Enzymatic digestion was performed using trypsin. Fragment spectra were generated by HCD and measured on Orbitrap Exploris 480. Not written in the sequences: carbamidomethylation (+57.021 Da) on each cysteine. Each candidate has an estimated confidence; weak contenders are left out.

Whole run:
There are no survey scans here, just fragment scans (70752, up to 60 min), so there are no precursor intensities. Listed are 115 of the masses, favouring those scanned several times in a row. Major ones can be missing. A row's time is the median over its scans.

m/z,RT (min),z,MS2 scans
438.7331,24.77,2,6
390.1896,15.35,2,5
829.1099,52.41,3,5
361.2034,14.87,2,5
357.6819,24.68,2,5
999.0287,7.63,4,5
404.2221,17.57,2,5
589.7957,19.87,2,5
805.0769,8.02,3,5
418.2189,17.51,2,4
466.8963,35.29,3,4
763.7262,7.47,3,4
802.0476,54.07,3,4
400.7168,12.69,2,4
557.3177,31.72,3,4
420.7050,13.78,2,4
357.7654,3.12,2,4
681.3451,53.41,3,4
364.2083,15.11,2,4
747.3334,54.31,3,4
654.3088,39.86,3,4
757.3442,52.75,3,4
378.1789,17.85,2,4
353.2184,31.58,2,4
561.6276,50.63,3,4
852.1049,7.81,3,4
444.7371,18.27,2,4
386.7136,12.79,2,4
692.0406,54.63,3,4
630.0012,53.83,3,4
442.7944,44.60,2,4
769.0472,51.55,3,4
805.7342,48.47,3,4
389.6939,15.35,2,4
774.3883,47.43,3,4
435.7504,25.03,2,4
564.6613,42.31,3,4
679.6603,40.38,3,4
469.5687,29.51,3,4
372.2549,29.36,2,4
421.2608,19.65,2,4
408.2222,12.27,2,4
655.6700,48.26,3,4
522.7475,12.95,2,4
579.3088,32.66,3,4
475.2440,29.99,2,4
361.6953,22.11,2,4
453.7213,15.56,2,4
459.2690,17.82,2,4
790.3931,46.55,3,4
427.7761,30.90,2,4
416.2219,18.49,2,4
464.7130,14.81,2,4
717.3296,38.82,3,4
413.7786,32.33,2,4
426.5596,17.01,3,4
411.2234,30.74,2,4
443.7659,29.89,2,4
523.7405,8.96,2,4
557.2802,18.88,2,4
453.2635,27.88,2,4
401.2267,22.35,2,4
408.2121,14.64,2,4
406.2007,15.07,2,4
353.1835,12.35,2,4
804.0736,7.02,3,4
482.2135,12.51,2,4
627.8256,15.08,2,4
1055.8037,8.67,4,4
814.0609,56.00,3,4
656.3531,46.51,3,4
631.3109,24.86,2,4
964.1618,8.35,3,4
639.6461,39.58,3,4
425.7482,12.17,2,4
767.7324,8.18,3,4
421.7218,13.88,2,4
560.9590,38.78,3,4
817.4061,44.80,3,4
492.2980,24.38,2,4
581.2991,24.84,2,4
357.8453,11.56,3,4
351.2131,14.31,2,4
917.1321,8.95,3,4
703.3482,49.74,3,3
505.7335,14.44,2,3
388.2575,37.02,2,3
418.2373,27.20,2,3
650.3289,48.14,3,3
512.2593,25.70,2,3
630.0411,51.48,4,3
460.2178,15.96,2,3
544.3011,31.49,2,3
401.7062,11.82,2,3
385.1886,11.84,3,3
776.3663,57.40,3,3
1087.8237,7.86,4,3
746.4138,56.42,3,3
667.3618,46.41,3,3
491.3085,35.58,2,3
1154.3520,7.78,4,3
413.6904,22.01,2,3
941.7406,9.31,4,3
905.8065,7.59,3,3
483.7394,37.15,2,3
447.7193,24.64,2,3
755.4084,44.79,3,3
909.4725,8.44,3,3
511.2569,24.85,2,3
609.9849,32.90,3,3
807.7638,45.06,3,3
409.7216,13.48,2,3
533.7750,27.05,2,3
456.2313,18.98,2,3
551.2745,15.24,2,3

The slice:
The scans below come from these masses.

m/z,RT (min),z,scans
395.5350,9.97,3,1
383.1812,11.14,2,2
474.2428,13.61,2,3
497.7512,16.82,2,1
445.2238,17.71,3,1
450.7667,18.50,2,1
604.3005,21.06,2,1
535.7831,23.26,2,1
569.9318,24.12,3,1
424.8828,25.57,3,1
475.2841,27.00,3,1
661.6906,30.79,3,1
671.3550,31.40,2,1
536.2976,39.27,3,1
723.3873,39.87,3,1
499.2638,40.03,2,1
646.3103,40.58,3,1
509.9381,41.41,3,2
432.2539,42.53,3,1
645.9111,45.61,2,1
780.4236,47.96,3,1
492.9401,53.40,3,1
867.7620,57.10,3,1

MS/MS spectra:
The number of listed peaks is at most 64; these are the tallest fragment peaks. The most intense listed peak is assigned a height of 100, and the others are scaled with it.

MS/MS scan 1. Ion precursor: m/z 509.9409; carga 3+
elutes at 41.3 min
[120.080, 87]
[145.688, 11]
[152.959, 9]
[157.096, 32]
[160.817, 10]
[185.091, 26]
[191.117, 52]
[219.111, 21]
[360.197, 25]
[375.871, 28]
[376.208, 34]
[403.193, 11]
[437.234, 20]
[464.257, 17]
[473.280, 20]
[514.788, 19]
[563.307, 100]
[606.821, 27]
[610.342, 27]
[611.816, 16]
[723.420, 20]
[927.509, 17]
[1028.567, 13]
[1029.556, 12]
Ion assignments: 120.08 (imm. F); 157.10 (int PS-CO); 185.09 (int PS); 191.12 (a(2)+); 219.11 (b(2)+); 360.20 (y(4)+); 403.19 (b(4)+); 437.23 (y(13)+++); 464.26 (y(9)++); 473.28 (y(5)+); 514.79 (y(10)++); 563.31 (y(11)++); 606.82 (y(12)++); 610.34 (y(6)+); 723.42 (y(7)+); 927.51 (y(9)+); 1028.57 (y(10)+)
Top hit: FAPSPTGFLHLGGAR
Probability correct: 99%
Alternative assignments: none

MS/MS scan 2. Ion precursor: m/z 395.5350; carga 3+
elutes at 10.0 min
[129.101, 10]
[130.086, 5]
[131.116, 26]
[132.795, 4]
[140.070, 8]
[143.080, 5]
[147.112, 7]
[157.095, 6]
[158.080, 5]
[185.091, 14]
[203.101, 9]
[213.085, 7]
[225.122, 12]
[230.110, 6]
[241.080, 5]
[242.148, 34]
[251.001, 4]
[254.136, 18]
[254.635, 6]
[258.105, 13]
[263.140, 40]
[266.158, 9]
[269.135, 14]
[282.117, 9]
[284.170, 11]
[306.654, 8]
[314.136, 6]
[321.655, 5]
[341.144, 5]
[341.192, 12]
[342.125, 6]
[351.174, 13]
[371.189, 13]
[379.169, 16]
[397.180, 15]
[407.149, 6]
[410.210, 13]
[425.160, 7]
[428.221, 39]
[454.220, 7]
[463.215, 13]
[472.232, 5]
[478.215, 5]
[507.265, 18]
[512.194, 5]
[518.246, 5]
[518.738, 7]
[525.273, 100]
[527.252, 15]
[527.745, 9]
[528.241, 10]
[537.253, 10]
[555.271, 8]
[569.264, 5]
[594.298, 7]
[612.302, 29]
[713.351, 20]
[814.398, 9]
Ion assignments: 129.10 (y(1)-H2O+); 130.09 (y(1)-NH3+); 147.11 (y(1)+); 157.10 (int SP-CO); 185.09 (int SP); 203.10 (int TT); 225.12 (b(2)-NH3+); 230.11 (int QE-CO); 242.15 (b(2)+); 254.14 (y(5)-H2O++); 258.11 (int QE); 263.14 (y(5)++); 266.16 (y(2)-H2O+); 282.12 (int SGH); 284.17 (y(2)+); 306.65 (y(6)++); 341.19 (y(3)+); 371.19 (b(3)+); 379.17 (int PSGH); 410.21 (y(4)-H2O+); 428.22 (y(4)+); 463.22 (y(9)-H2O++); 472.23 (b(4)+); 507.27 (y(5)-H2O+); 525.27 (y(5)+); 527.25 (y(10)-H2O++); 555.27 (b(5)-H2O+); 594.30 (y(6)-H2O+); 612.30 (y(6)+); 713.35 (y(7)+); 814.40 (y(8)+)
Top hit: LQETTSPSGHK
Probability correct: 99%
Alternative assignments: none

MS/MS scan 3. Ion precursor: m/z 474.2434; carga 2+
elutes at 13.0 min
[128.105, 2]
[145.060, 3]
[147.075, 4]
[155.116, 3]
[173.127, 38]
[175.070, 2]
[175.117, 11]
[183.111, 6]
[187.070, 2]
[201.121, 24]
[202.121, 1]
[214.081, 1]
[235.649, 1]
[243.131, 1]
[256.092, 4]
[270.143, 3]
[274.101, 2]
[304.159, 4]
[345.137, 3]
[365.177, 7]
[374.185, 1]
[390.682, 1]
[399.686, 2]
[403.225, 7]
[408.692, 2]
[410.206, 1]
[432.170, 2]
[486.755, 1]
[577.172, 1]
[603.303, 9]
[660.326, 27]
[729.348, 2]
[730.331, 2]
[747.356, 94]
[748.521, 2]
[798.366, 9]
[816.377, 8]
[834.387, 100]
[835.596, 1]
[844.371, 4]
Ion assignments: 145.06 (int SG); 147.08 (int SS-CO); 173.13 (a(2)+); 175.07 (int SS); 175.12 (y(1)+); 183.11 (b(2)-H2O+); 187.07 (int GE); 201.12 (b(2)+); 256.09 (int SGE-H2O); 270.14 (b(3)-H2O+); 274.10 (int SGE); 304.16 (y(2)+); 345.14 (int SGEA); 365.18 (y(7)-H2O++); 374.19 (y(7)++); 403.23 (y(3)+); 408.69 (y(8)-H2O++); 603.30 (y(5)+); 660.33 (y(6)+); 729.35 (y(7)-H2O+); 730.33 (y(7)-NH3+); 747.36 (y(7)+); 816.38 (y(8)-H2O+); 834.39 (y(8)+)
Top hit: ISSGEAVER
Probability correct: 99%
Alternative assignments: none

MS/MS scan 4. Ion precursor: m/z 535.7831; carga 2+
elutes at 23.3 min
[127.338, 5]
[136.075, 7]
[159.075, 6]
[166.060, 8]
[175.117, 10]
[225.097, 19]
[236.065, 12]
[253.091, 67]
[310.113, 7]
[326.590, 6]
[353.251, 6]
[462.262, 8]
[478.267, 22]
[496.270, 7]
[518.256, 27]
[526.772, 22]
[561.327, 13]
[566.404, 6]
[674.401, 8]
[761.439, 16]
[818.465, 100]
Ion assignments: 175.12 (y(1)+); 225.10 (a(2)+); 253.09 (b(2)+); 310.11 (b(3)+); 462.26 (y(4)+); 478.27 (y(9)++); 526.77 (prec-H2O++); 561.33 (y(5)+); 674.40 (y(6)+); 761.44 (y(7)+); 818.47 (y(8)+)
Top hit: DHGSLVSLSR
Probability correct: 99%
Alternative assignments: none

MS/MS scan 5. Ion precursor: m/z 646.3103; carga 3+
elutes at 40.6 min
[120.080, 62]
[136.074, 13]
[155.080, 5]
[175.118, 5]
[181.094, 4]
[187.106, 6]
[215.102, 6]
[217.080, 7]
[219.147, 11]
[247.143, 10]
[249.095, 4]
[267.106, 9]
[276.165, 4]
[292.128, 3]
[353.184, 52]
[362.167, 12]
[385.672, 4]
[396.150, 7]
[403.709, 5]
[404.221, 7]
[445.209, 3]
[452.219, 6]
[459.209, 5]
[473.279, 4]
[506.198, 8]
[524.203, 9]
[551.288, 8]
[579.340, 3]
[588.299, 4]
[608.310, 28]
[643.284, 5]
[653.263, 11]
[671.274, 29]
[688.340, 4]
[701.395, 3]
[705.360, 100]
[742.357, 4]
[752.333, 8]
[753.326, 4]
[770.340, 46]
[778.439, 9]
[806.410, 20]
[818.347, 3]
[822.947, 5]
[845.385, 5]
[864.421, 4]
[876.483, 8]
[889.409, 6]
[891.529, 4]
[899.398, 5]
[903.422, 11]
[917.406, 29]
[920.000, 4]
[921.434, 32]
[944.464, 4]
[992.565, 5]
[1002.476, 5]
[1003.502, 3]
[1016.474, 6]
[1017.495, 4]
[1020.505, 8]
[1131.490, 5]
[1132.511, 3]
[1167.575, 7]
Ion assignments: 120.08 (imm. F); 155.08 (int PG); 175.12 (y(1)+); 187.11 (int VD-CO); 215.10 (int VD); 217.08 (int DT); 219.15 (int FV-CO); 247.14 (int FV); 249.10 (b(2)-H2O+); 267.11 (b(2)+); 276.17 (y(2)+); 353.18 (y(6)++); 362.17 (int FVD); 385.67 (b(6)++); 396.15 (b(3)+); 403.71 (y(7)++); 404.22 (y(3)+); 452.22 (y(8)-H2O++); 459.21 (b(7)++); 506.20 (b(4)-H2O+); 524.20 (b(4)+); 551.29 (y(4)+); 608.31 (y(5)+); 653.26 (b(5)-H2O+); 671.27 (b(5)+); 688.34 (y(6)-NH3+); 705.36 (y(6)+); 752.33 (b(6)-H2O+); 770.34 (b(6)+); 806.41 (y(7)+); 889.41 (a(7)+); 899.40 (b(7)-H2O+); 903.42 (y(8)-H2O+); 917.41 (b(7)+); 921.43 (y(8)+); 1016.47 (b(8)+); 1020.51 (y(9)+); 1131.49 (b(9)+); 1167.58 (y(10)+)
Top hit: EHEQFVFVDTPGFQTR
Probability correct: 99%
Alternative assignments: none

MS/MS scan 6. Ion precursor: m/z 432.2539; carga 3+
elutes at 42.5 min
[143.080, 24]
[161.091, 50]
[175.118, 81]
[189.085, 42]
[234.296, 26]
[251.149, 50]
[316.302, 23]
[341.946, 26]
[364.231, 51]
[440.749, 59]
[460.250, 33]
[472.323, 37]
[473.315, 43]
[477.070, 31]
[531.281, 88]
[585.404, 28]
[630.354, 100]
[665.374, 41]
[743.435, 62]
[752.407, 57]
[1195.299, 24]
Ion assignments: 161.09 (a(2)+); 175.12 (y(1)+); 189.09 (b(2)+); 251.15 (int LH); 364.23 (int LLH); 440.75 (y(8)++); 460.25 (y(4)+); 531.28 (y(5)+); 630.35 (y(6)+); 743.44 (y(7)+)
Top hit: STLLHLVAGLDR
Probability correct: 99%
Alternative assignments: none

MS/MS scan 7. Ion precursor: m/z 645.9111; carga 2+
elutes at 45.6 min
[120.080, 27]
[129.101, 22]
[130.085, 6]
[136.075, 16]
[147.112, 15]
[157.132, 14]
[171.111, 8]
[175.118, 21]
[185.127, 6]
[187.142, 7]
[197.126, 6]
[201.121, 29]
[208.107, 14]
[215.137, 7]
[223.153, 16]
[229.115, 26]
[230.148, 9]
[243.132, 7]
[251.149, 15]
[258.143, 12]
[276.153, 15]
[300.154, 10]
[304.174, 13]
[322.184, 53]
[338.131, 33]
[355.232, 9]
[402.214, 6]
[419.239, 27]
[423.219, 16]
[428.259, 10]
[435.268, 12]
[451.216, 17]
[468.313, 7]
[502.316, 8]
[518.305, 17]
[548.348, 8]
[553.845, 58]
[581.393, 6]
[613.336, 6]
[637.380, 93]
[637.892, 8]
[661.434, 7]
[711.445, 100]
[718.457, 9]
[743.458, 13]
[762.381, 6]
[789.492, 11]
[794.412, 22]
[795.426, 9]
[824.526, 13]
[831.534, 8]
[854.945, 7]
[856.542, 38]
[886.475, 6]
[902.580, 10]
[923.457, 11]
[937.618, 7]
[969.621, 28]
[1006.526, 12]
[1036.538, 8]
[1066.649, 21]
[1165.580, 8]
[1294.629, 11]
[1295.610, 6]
Ion assignments: 129.10 (y(1)-H2O+); 130.09 (y(1)-NH3+); 147.11 (y(1)+); 157.13 (a(2)+); 185.13 (b(2)+); 258.14 (y(2)-H2O+); 276.15 (y(2)+); 304.17 (b(3)-H2O+); 322.18 (b(3)+); 355.23 (int LIQ); 435.27 (b(4)+); 468.31 (int ILIQ); 502.32 (y(4)+); 548.35 (b(5)+); 553.85 (y(9)++); 661.43 (b(6)+); 743.46 (y(6)+); 789.49 (b(7)+); 856.54 (y(7)+); 902.58 (b(8)+); 969.62 (y(8)+)
Top hit: AIHILIQLIEK
Probability correct: 99%
Alternative assignments: none
Likely interfering peptide: VEALTKEELEFEVPFR (3+, m/z 646.01): 175.12 (y(1)+); 229.12 (b(2)+); 300.15 (b(3)+); 419.24 (y(3)+); 518.31 (y(4)+); 794.41 (y(6)+); 923.46 (y(7)+); 1036.54 (y(8)+); 1165.58 (y(9)+)

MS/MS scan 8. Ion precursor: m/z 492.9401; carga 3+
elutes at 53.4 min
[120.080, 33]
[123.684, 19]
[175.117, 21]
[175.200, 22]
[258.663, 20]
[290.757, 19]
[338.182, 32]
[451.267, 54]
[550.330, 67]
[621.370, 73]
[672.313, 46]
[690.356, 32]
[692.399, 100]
Ion assignments: 175.12 (y(1)+); 338.18 (y(2)+); 451.27 (y(3)+); 550.33 (y(4)+); 621.37 (y(5)+); 672.31 (b(6)+); 692.40 (y(6)+)
Top hit: LDQDSLIAAVLYR
Probability correct: 99%
Alternative assignments: none

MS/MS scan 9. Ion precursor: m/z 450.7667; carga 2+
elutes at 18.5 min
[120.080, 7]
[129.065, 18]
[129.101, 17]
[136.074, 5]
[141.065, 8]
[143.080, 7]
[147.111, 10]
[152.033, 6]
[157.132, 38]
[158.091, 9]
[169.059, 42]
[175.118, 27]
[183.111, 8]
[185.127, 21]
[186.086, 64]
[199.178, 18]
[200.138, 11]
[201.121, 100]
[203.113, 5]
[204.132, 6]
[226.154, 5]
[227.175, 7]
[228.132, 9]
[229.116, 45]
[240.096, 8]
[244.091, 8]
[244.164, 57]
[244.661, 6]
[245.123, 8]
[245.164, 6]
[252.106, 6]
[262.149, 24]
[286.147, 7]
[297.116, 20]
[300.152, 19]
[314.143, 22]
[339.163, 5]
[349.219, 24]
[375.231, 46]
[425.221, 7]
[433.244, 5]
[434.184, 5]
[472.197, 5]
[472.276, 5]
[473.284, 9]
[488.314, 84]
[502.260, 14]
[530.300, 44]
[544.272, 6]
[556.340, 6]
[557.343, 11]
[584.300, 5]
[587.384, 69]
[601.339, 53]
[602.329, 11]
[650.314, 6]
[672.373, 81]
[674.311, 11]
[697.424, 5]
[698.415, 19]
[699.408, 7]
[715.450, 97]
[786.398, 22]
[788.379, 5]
Ion assignments: 158.09 (a(2)+); 169.06 (b(2)-NH3+); 175.12 (y(1)+); 183.11 (int LS-H2O); 186.09 (b(2)+); 199.18 (int IL-CO); 200.14 (int QV-CO); 201.12 (int LS); 227.18 (int IL); 228.13 (int QV); 244.66 (y(4)++); 245.12 (y(2)-NH3+); 262.15 (y(2)+); 286.15 (a(3)+); 297.12 (b(3)-NH3+); 314.14 (b(3)+); 349.22 (y(6)-H2O++); 375.23 (y(3)+); 488.31 (y(4)+); 587.38 (y(5)+); 697.42 (y(6)-H2O+); 698.42 (y(6)-NH3+)
Top hit: GQQVILSR
Probability correct: 99%
Alternative assignments: none

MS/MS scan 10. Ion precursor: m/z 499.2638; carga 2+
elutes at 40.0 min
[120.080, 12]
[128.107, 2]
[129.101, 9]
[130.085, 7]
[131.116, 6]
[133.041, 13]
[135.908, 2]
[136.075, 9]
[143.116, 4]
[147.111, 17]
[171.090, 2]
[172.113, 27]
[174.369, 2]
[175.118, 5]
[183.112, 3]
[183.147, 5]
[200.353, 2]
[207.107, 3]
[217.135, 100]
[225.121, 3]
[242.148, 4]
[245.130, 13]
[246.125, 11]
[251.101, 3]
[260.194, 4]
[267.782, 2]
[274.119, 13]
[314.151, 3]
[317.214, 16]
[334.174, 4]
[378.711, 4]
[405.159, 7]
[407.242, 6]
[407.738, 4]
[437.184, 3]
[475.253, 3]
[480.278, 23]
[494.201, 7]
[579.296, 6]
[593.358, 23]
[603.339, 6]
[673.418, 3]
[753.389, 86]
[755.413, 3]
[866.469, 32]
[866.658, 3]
Ion assignments: 129.10 (y(1)-H2O+); 130.09 (y(1)-NH3+); 133.04 (imm. C(cam)); 136.08 (imm. Y); 147.11 (y(1)+); 217.14 (a(2)+); 245.13 (b(2)+); 246.13 (int LC-CO); 260.19 (y(2)+); 274.12 (int LC); 317.21 (y(3)+); 334.17 (int LYG); 405.16 (b(3)+); 437.18 (int CLY); 480.28 (y(4)+); 494.20 (int CLYG); 593.36 (y(5)+); 753.39 (y(6)+); 866.47 (y(7)+)
Top hit: MLCLYGLK
Probability correct: 99%
Alternative assignments: none

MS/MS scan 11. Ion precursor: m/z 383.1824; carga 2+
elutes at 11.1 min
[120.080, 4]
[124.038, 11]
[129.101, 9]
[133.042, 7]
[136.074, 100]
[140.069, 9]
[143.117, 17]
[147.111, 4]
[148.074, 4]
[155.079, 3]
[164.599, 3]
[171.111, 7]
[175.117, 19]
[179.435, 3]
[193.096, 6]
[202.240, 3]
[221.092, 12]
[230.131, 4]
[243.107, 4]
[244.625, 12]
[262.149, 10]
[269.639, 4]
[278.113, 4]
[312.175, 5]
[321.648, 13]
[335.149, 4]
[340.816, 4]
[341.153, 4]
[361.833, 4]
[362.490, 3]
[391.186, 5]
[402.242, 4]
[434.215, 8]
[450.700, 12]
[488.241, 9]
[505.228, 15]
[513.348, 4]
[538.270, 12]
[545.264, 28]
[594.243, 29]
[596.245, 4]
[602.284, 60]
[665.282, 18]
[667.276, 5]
Ion assignments: 136.07 (imm. Y); 155.08 (int GP); 175.12 (y(1)+); 193.10 (a(2)+); 221.09 (b(2)+); 244.63 (y(4)++); 262.15 (y(2)+); 278.11 (b(3)+); 391.19 (y(3)+); 488.24 (y(4)+); 545.26 (y(5)+); 602.28 (y(6)+)
Top hit: YGGPESR
Probability correct: 90%
Alternative assignments: none

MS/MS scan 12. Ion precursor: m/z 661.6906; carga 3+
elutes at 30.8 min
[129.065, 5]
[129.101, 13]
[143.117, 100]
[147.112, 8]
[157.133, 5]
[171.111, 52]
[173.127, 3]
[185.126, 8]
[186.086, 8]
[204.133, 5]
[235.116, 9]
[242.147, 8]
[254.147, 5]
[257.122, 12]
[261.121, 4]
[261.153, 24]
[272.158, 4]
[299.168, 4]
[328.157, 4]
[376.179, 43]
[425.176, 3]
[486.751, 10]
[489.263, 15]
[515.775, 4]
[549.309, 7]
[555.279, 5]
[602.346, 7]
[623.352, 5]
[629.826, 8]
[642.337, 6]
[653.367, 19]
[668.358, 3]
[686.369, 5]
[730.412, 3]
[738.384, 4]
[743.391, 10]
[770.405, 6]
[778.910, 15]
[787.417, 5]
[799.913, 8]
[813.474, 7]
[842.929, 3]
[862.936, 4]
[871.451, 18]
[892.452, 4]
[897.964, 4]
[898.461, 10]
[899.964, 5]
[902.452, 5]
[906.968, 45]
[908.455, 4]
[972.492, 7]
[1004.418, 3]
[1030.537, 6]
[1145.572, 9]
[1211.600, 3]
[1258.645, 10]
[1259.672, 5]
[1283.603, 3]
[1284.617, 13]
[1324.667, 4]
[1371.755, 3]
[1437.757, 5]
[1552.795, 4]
Ion assignments: 129.07 (int AG); 129.10 (y(1)-H2O+); 143.12 (a(2)+); 147.11 (y(1)+); 171.11 (b(2)+); 186.09 (int GQ); 204.13 (y(2)+); 242.15 (b(3)+); 257.12 (int AGQ); 261.15 (y(3)+); 299.17 (b(4)+); 328.16 (int AGQA); 376.18 (y(4)+); 489.26 (y(5)+); 515.78 (y(10)++); 602.35 (y(6)+); 629.83 (y(12)++); 686.37 (y(13)++); 730.41 (y(7)+); 743.39 (y(14)++); 770.41 (y(8)-NH3+); 778.91 (y(15)++); 787.42 (y(8)+); 842.93 (y(16)++); 862.94 (y(17)-NH3++); 871.45 (y(17)++); 897.96 (y(18)-H2O++); 898.46 (y(18)-NH3++); 902.45 (y(9)+); 906.97 (y(18)++); 1030.54 (y(10)+); 1145.57 (y(11)+); 1258.65 (y(12)+); 1371.76 (y(13)+)
Top hit: AVAGQANLLDKDGQIIN(+0.98)GGK
Probability correct: 99%
Alternative assignments: none

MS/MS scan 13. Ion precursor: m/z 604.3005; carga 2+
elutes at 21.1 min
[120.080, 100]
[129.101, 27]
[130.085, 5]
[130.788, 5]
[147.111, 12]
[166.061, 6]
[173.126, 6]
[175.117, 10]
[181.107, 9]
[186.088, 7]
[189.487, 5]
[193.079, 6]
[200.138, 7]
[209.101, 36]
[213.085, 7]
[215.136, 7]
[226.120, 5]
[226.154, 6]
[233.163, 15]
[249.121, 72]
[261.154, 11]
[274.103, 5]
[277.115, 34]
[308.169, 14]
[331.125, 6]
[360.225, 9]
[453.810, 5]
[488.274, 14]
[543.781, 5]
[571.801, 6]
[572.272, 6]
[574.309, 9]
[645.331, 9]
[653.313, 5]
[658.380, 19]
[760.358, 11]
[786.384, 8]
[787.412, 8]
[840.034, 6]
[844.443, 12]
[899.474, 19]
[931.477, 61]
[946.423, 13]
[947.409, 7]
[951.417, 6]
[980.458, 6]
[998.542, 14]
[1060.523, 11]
Ion assignments: 120.08 (imm. F); 129.10 (y(1)-H2O+); 130.09 (y(1)-NH3+); 147.11 (y(1)+); 249.12 (a(2)+); 261.15 (y(2)+); 274.10 (int ESG); 277.12 (b(2)+); 360.23 (y(3)+); 488.27 (y(4)+); 658.38 (y(6)+); 787.41 (y(7)+); 844.44 (y(8)+); 931.48 (y(9)+); 1060.52 (y(10)+)
Top hit: FESGEGIQVNK
Probability correct: 99%
Alternative assignments: none

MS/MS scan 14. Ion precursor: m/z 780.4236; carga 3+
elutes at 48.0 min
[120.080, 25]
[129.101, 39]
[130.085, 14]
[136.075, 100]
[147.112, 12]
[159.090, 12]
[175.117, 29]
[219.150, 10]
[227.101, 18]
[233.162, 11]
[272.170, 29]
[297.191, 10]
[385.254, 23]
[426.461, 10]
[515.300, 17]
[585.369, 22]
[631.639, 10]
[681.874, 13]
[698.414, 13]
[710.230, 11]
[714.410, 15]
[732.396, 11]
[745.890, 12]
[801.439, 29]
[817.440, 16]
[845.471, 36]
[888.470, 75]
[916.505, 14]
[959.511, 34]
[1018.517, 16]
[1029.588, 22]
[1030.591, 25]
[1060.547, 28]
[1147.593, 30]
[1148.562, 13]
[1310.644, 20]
Ion assignments: 120.08 (imm. F); 136.08 (imm. Y); 175.12 (y(1)+); 233.16 (a(2)+); 272.17 (y(2)+); 385.25 (y(3)+); 515.30 (b(9)++); 585.37 (y(5)+); 681.87 (b(12)-H2O++); 714.41 (y(6)+); 801.44 (y(7)+); 845.47 (b(7)+); 888.47 (y(8)+); 959.51 (y(9)+); 1029.59 (b(9)+); 1030.59 (b(9)+ isotope); 1060.55 (y(10)+); 1147.59 (y(11)+); 1310.64 (y(12)+)
Top hit: IFKDELVLAYSTASSETVLPR
Probability correct: 98%
Alternative assignments: none

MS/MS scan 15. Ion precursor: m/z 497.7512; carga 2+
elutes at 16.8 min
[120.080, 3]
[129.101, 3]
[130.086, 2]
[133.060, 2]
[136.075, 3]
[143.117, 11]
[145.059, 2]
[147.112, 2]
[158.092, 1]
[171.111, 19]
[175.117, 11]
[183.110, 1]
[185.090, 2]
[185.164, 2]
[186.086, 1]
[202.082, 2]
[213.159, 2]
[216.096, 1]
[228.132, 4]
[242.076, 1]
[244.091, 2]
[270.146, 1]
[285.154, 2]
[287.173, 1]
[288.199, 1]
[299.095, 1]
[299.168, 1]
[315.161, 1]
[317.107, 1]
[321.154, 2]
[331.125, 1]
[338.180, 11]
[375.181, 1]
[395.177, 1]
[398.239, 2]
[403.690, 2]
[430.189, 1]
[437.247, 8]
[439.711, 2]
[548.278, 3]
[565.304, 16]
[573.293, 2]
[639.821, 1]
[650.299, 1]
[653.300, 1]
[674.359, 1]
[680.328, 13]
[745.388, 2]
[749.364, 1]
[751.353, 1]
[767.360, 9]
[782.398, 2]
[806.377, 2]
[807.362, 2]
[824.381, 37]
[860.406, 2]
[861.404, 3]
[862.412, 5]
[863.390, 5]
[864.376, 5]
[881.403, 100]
Ion assignments: 136.08 (imm. Y); 143.12 (a(2)+); 145.06 (int GS); 158.09 (y(1)-NH3+); 171.11 (b(2)+); 175.12 (y(1)+); 202.08 (int GGS); 216.10 (int DQ-CO); 228.13 (b(3)+); 244.09 (int DQ); 315.16 (b(4)+); 317.11 (int GGSD); 321.15 (y(2)-NH3+); 338.18 (y(2)+); 375.18 (y(6)-H2O++); 403.69 (y(7)-H2O++); 430.19 (b(5)+); 437.25 (y(3)+); 548.28 (y(4)-NH3+); 565.30 (y(4)+); 680.33 (y(5)+); 767.36 (y(6)+); 806.38 (y(7)-H2O+); 807.36 (y(7)-NH3+); 824.38 (y(7)+); 863.39 (y(8)-H2O+); 864.38 (y(8)-NH3+); 881.40 (y(8)+)
Top hit: LGGSDQVYR
Probability correct: 99%
Alternative assignments: none

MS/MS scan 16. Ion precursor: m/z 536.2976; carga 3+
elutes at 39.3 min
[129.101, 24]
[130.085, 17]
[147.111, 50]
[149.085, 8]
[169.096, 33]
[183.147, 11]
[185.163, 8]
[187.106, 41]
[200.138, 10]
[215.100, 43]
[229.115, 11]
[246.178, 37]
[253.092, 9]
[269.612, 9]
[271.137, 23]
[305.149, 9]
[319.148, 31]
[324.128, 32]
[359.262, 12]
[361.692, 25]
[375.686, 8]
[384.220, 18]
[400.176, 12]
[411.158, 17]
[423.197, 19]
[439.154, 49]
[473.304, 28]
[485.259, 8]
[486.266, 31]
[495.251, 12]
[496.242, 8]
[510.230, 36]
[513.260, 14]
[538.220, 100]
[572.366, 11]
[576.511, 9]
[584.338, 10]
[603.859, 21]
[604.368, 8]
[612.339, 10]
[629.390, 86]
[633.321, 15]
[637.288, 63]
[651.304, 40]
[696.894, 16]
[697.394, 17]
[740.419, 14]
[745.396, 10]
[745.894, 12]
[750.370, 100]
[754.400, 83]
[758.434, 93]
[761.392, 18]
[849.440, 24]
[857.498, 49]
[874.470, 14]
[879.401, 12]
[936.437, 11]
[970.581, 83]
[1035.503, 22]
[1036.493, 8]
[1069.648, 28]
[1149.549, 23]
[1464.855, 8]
Ion assignments: none
Top hit: no confident match

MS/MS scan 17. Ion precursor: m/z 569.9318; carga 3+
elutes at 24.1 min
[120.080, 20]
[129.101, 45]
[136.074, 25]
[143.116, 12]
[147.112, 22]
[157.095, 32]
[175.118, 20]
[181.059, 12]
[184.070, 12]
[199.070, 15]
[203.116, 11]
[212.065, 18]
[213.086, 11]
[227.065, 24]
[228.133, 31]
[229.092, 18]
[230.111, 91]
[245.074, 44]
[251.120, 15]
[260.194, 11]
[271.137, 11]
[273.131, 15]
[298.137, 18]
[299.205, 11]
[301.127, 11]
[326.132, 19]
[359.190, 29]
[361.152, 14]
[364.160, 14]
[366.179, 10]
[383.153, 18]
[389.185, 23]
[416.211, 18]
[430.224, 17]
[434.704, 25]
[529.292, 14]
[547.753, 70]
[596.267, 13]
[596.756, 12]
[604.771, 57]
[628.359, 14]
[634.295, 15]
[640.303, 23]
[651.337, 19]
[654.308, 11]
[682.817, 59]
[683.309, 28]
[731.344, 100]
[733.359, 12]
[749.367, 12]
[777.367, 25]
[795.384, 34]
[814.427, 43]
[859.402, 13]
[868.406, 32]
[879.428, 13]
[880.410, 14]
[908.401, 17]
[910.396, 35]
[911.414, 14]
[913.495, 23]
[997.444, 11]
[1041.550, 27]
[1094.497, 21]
Ion assignments: 175.12 (y(1)+); 227.07 (b(2)-H2O+); 245.07 (b(2)+); 271.14 (int GVN); 326.13 (b(3)-H2O+); 364.16 (int PEH); 366.18 (y(6)++); 383.15 (b(4)-H2O+); 434.70 (y(7)++); 547.75 (y(9)++); 596.27 (b(6)-H2O+); 604.77 (y(10)++); 634.30 (y(5)+); 654.31 (y(11)++); 682.82 (y(12)++); 731.34 (y(6)+); 868.41 (y(7)+); 997.44 (y(8)+); 1094.50 (y(9)+)
Top hit: EDVGVNPEHPEICGR
Probability correct: 99%
Alternative assignments: none
Likely interfering peptide: VGAVDAVVAPDK (2+, m/z 570.82): 147.11 (y(1)+); 157.10 (b(2)+); 228.13 (b(3)+); 359.19 (y(3)+); 430.22 (y(4)+); 529.29 (y(5)+); 628.36 (y(6)+); 814.43 (y(8)+); 913.50 (y(9)+); 1041.55 (y(11)+)

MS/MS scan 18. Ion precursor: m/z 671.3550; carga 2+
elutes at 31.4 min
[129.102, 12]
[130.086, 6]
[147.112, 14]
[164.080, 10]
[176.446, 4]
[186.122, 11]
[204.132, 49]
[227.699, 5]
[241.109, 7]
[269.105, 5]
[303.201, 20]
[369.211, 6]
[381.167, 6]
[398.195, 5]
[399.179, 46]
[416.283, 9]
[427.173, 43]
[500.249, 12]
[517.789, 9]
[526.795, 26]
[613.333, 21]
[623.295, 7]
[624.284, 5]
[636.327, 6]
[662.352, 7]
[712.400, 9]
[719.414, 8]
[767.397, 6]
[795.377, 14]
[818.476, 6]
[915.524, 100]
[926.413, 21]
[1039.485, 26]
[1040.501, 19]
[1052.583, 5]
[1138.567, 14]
Ion assignments: 129.10 (y(1)-H2O+); 130.09 (y(1)-NH3+); 147.11 (y(1)+); 186.12 (y(2)-H2O+); 204.13 (y(2)+); 241.11 (int MH-CO); 269.11 (int MH); 303.20 (y(3)+); 369.21 (int PVTA); 398.20 (b(8)++); 399.18 (a(4)+); 416.28 (y(4)+); 427.17 (b(4)+); 500.25 (int PVTAM); 517.79 (y(10)-H2O++); 526.80 (y(10)++); 613.33 (int PVTAML); 623.30 (b(6)+); 662.35 (prec-H2O++); 719.41 (y(7)+); 795.38 (b(8)+); 818.48 (y(8)+); 915.52 (y(9)+); 926.41 (b(9)+); 1052.58 (y(10)+); 1138.57 (b(11)+)
Top hit: ASMHPVTAMLVGK
Probability correct: 99%
Alternative assignments: none

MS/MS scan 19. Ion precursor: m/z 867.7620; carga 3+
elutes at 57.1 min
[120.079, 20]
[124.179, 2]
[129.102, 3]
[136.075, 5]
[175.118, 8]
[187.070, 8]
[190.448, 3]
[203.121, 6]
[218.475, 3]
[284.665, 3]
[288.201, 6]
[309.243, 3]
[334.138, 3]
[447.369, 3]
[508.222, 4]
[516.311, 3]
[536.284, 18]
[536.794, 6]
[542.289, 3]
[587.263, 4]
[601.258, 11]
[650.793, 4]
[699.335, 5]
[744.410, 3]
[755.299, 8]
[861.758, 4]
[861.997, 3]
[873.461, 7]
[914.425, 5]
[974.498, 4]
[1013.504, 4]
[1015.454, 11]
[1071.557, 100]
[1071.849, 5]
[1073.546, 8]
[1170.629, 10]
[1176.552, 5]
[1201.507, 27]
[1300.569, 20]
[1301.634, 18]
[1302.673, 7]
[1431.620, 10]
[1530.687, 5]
Ion assignments: 120.08 (imm. F); 175.12 (y(1)+); 187.07 (int GE); 288.20 (y(2)+); 334.14 (int FGE); 508.22 (b(8)++); 516.31 (y(4)+); 536.28 (y(9)++); 601.26 (b(10)++); 650.79 (b(11)++); 755.30 (b(6)+); 873.46 (y(7)+); 1015.45 (b(8)+); 1071.56 (y(9)+); 1170.63 (y(10)+); 1201.51 (b(10)+); 1300.57 (b(11)+); 1431.62 (b(12)+); 1530.69 (b(13)+)
Top hit: LHDMEELFGEVMVPTEEVVEIR
Probability correct: 90%
Alternative assignments: none

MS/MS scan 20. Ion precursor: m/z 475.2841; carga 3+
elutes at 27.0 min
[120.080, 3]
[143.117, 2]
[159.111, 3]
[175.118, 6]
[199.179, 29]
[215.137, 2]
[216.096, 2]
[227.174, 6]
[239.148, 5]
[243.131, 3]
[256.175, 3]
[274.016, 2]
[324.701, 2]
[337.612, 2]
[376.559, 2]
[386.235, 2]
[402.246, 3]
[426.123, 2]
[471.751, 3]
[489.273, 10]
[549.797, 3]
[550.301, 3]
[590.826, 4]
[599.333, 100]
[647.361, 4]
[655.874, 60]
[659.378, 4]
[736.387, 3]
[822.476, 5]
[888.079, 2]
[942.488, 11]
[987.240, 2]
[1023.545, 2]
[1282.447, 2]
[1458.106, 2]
Ion assignments: 175.12 (y(1)+); 199.18 (a(2)+); 227.17 (b(2)+); 256.18 (int VR); 402.25 (y(3)+); 471.75 (y(9)++); 489.27 (y(4)+); 549.80 (y(10)++); 550.30 (y(10)++ isotope); 590.83 (y(11)-NH3++); 599.33 (y(11)++); 647.36 (y(12)-NH3++); 655.87 (y(12)++); 659.38 (y(6)+); 822.48 (b(8)+); 942.49 (y(9)+)
Top hit: IIVRPGEGLSVQR
Probability correct: 99%
Alternative assignments: none

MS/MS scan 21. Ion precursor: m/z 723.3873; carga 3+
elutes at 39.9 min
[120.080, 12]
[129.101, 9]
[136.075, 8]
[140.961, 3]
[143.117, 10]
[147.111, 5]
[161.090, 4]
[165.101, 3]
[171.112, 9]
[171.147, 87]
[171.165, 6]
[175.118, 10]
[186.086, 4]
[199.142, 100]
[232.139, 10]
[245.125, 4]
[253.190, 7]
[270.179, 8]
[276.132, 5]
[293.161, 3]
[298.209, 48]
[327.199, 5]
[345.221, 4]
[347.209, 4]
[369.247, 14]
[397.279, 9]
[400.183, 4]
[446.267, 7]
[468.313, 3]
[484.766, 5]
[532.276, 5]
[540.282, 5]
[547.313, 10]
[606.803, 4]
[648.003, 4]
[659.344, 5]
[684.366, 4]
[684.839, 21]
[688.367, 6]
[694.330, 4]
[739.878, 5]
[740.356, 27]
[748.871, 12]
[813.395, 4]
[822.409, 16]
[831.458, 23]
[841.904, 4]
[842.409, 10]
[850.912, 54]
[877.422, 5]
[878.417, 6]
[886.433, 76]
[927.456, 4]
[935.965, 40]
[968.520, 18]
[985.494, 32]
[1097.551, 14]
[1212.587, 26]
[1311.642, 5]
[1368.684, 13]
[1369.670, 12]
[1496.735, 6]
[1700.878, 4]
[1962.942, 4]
Ion assignments: 120.08 (imm. F); 143.12 (int VA-CO); 171.11 (int VA); 171.15 (a(2)+); 175.12 (y(1)+); 186.09 (int QG); 199.14 (b(2)+); 232.14 (y(2)+); 270.18 (int VVA); 276.13 (int FQ); 298.21 (b(3)+); 327.20 (int VVAG); 345.22 (y(3)+); 369.25 (int VVVA); 397.28 (b(4)+); 446.27 (y(4)+); 468.31 (b(5)+); 484.77 (y(9)++); 540.28 (y(10)-H2O++); 547.31 (y(5)+); 606.80 (y(11)++); 684.84 (y(13)++); 740.36 (y(14)-NH3++); 748.87 (y(14)++); 813.40 (y(15)-H2O++); 822.41 (y(15)++); 831.46 (y(8)+); 841.90 (y(16)-H2O++); 842.41 (y(16)-NH3++); 850.91 (y(16)++); 877.42 (y(17)-H2O++); 886.43 (y(17)++); 927.46 (y(18)-NH3++); 935.97 (y(18)++); 968.52 (y(9)+); 985.49 (y(19)++); 1097.55 (y(10)+); 1212.59 (y(11)+); 1311.64 (y(12)+); 1368.68 (y(13)+); 1496.74 (y(14)+)
Top hit: VVVVAGFQGVDEHGNITTLGR
Probability correct: 99%
Alternative assignments: none

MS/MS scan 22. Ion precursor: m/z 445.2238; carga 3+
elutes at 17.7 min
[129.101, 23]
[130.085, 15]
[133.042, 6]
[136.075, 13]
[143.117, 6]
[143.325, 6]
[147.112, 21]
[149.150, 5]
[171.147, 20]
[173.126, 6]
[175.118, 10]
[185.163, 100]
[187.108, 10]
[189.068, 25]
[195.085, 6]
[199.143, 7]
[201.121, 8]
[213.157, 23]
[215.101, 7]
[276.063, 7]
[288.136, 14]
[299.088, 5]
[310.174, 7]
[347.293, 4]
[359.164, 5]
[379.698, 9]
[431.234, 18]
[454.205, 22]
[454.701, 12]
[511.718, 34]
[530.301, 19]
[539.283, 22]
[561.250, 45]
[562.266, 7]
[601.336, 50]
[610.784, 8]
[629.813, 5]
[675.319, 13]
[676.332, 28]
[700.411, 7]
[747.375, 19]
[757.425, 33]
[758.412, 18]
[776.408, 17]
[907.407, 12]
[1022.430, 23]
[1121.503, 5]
Ion assignments: 129.10 (y(1)-H2O+); 130.09 (y(1)-NH3+); 133.04 (imm. C(cam)); 136.08 (imm. Y); 147.11 (y(1)+); 171.15 (int VV-CO); 185.16 (a(2)+); 187.11 (int VD-CO); 195.09 (int HG); 199.14 (int VV); 213.16 (b(2)+); 215.10 (int VD); 276.06 (int DC); 310.17 (y(2)+); 454.21 (y(8)++); 511.72 (y(9)++); 539.28 (y(5)+); 561.25 (y(10)++); 610.78 (y(11)++); 676.33 (y(6)+); 747.38 (y(7)+); 907.41 (y(8)+); 1022.43 (y(9)+); 1121.50 (y(10)+)
Top hit: IVVDCAHGATYK
Probability correct: 99%
Alternative assignments: none

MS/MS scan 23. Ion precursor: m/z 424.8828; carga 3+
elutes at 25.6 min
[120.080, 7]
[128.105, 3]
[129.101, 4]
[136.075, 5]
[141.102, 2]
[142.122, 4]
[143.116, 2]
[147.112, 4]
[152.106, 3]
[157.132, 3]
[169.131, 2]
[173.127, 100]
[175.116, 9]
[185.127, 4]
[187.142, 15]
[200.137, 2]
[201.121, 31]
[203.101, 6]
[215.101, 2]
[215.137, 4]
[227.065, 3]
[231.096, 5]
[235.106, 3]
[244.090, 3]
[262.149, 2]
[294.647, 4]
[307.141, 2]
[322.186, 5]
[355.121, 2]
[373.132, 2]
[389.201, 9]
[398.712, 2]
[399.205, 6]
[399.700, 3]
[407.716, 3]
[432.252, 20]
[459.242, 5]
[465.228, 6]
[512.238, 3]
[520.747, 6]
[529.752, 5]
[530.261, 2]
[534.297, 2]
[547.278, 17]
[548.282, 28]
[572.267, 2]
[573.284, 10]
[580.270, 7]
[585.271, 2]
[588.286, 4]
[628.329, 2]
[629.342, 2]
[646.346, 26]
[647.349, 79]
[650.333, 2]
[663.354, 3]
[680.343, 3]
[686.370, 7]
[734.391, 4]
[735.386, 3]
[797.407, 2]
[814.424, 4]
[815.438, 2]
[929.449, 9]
Ion assignments: 120.08 (imm. F); 175.12 (y(1)+); 187.14 (a(2)+); 215.14 (b(2)+); 322.19 (y(2)+); 355.12 (int EDQ-H2O); 373.13 (int EDQ); 399.21 (y(6)-NH3++); 407.72 (y(6)++); 459.24 (y(3)+); 465.23 (y(7)++); 520.75 (y(8)-H2O++); 529.75 (y(8)++); 573.28 (y(4)+); 580.27 (y(9)++); 686.37 (y(5)+); 814.42 (y(6)+); 929.45 (y(7)+)
Top hit: LTEDQLNHFR
Probability correct: 99%
Alternative assignments: none

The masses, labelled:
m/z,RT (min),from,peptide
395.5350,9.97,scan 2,LQETTSPSGHK
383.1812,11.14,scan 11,YGGPESR
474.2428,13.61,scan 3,ISSGEAVER
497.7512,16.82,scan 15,LGGSDQVYR
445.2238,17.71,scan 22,IVVDCAHGATYK
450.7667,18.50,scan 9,GQQVILSR
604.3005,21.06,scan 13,FESGEGIQVNK
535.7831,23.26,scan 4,DHGSLVSLSR
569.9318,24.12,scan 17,EDVGVNPEHPEICGR
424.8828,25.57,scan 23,LTEDQLNHFR
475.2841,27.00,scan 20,IIVRPGEGLSVQR
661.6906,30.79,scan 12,AVAGQANLLDKDGQIIN(+0.98)GGK
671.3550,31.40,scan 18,ASMHPVTAMLVGK
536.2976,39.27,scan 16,no label
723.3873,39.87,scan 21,VVVVAGFQGVDEHGNITTLGR
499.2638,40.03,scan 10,MLCLYGLK
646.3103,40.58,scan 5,EHEQFVFVDTPGFQTR
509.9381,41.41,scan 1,FAPSPTGFLHLGGAR
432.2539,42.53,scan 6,STLLHLVAGLDR
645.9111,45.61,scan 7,AIHILIQLIEK
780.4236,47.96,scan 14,IFKDELVLAYSTASSETVLPR
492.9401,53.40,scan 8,LDQDSLIAAVLYR
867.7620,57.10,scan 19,LHDMEELFGEVMVPTEEVVEIR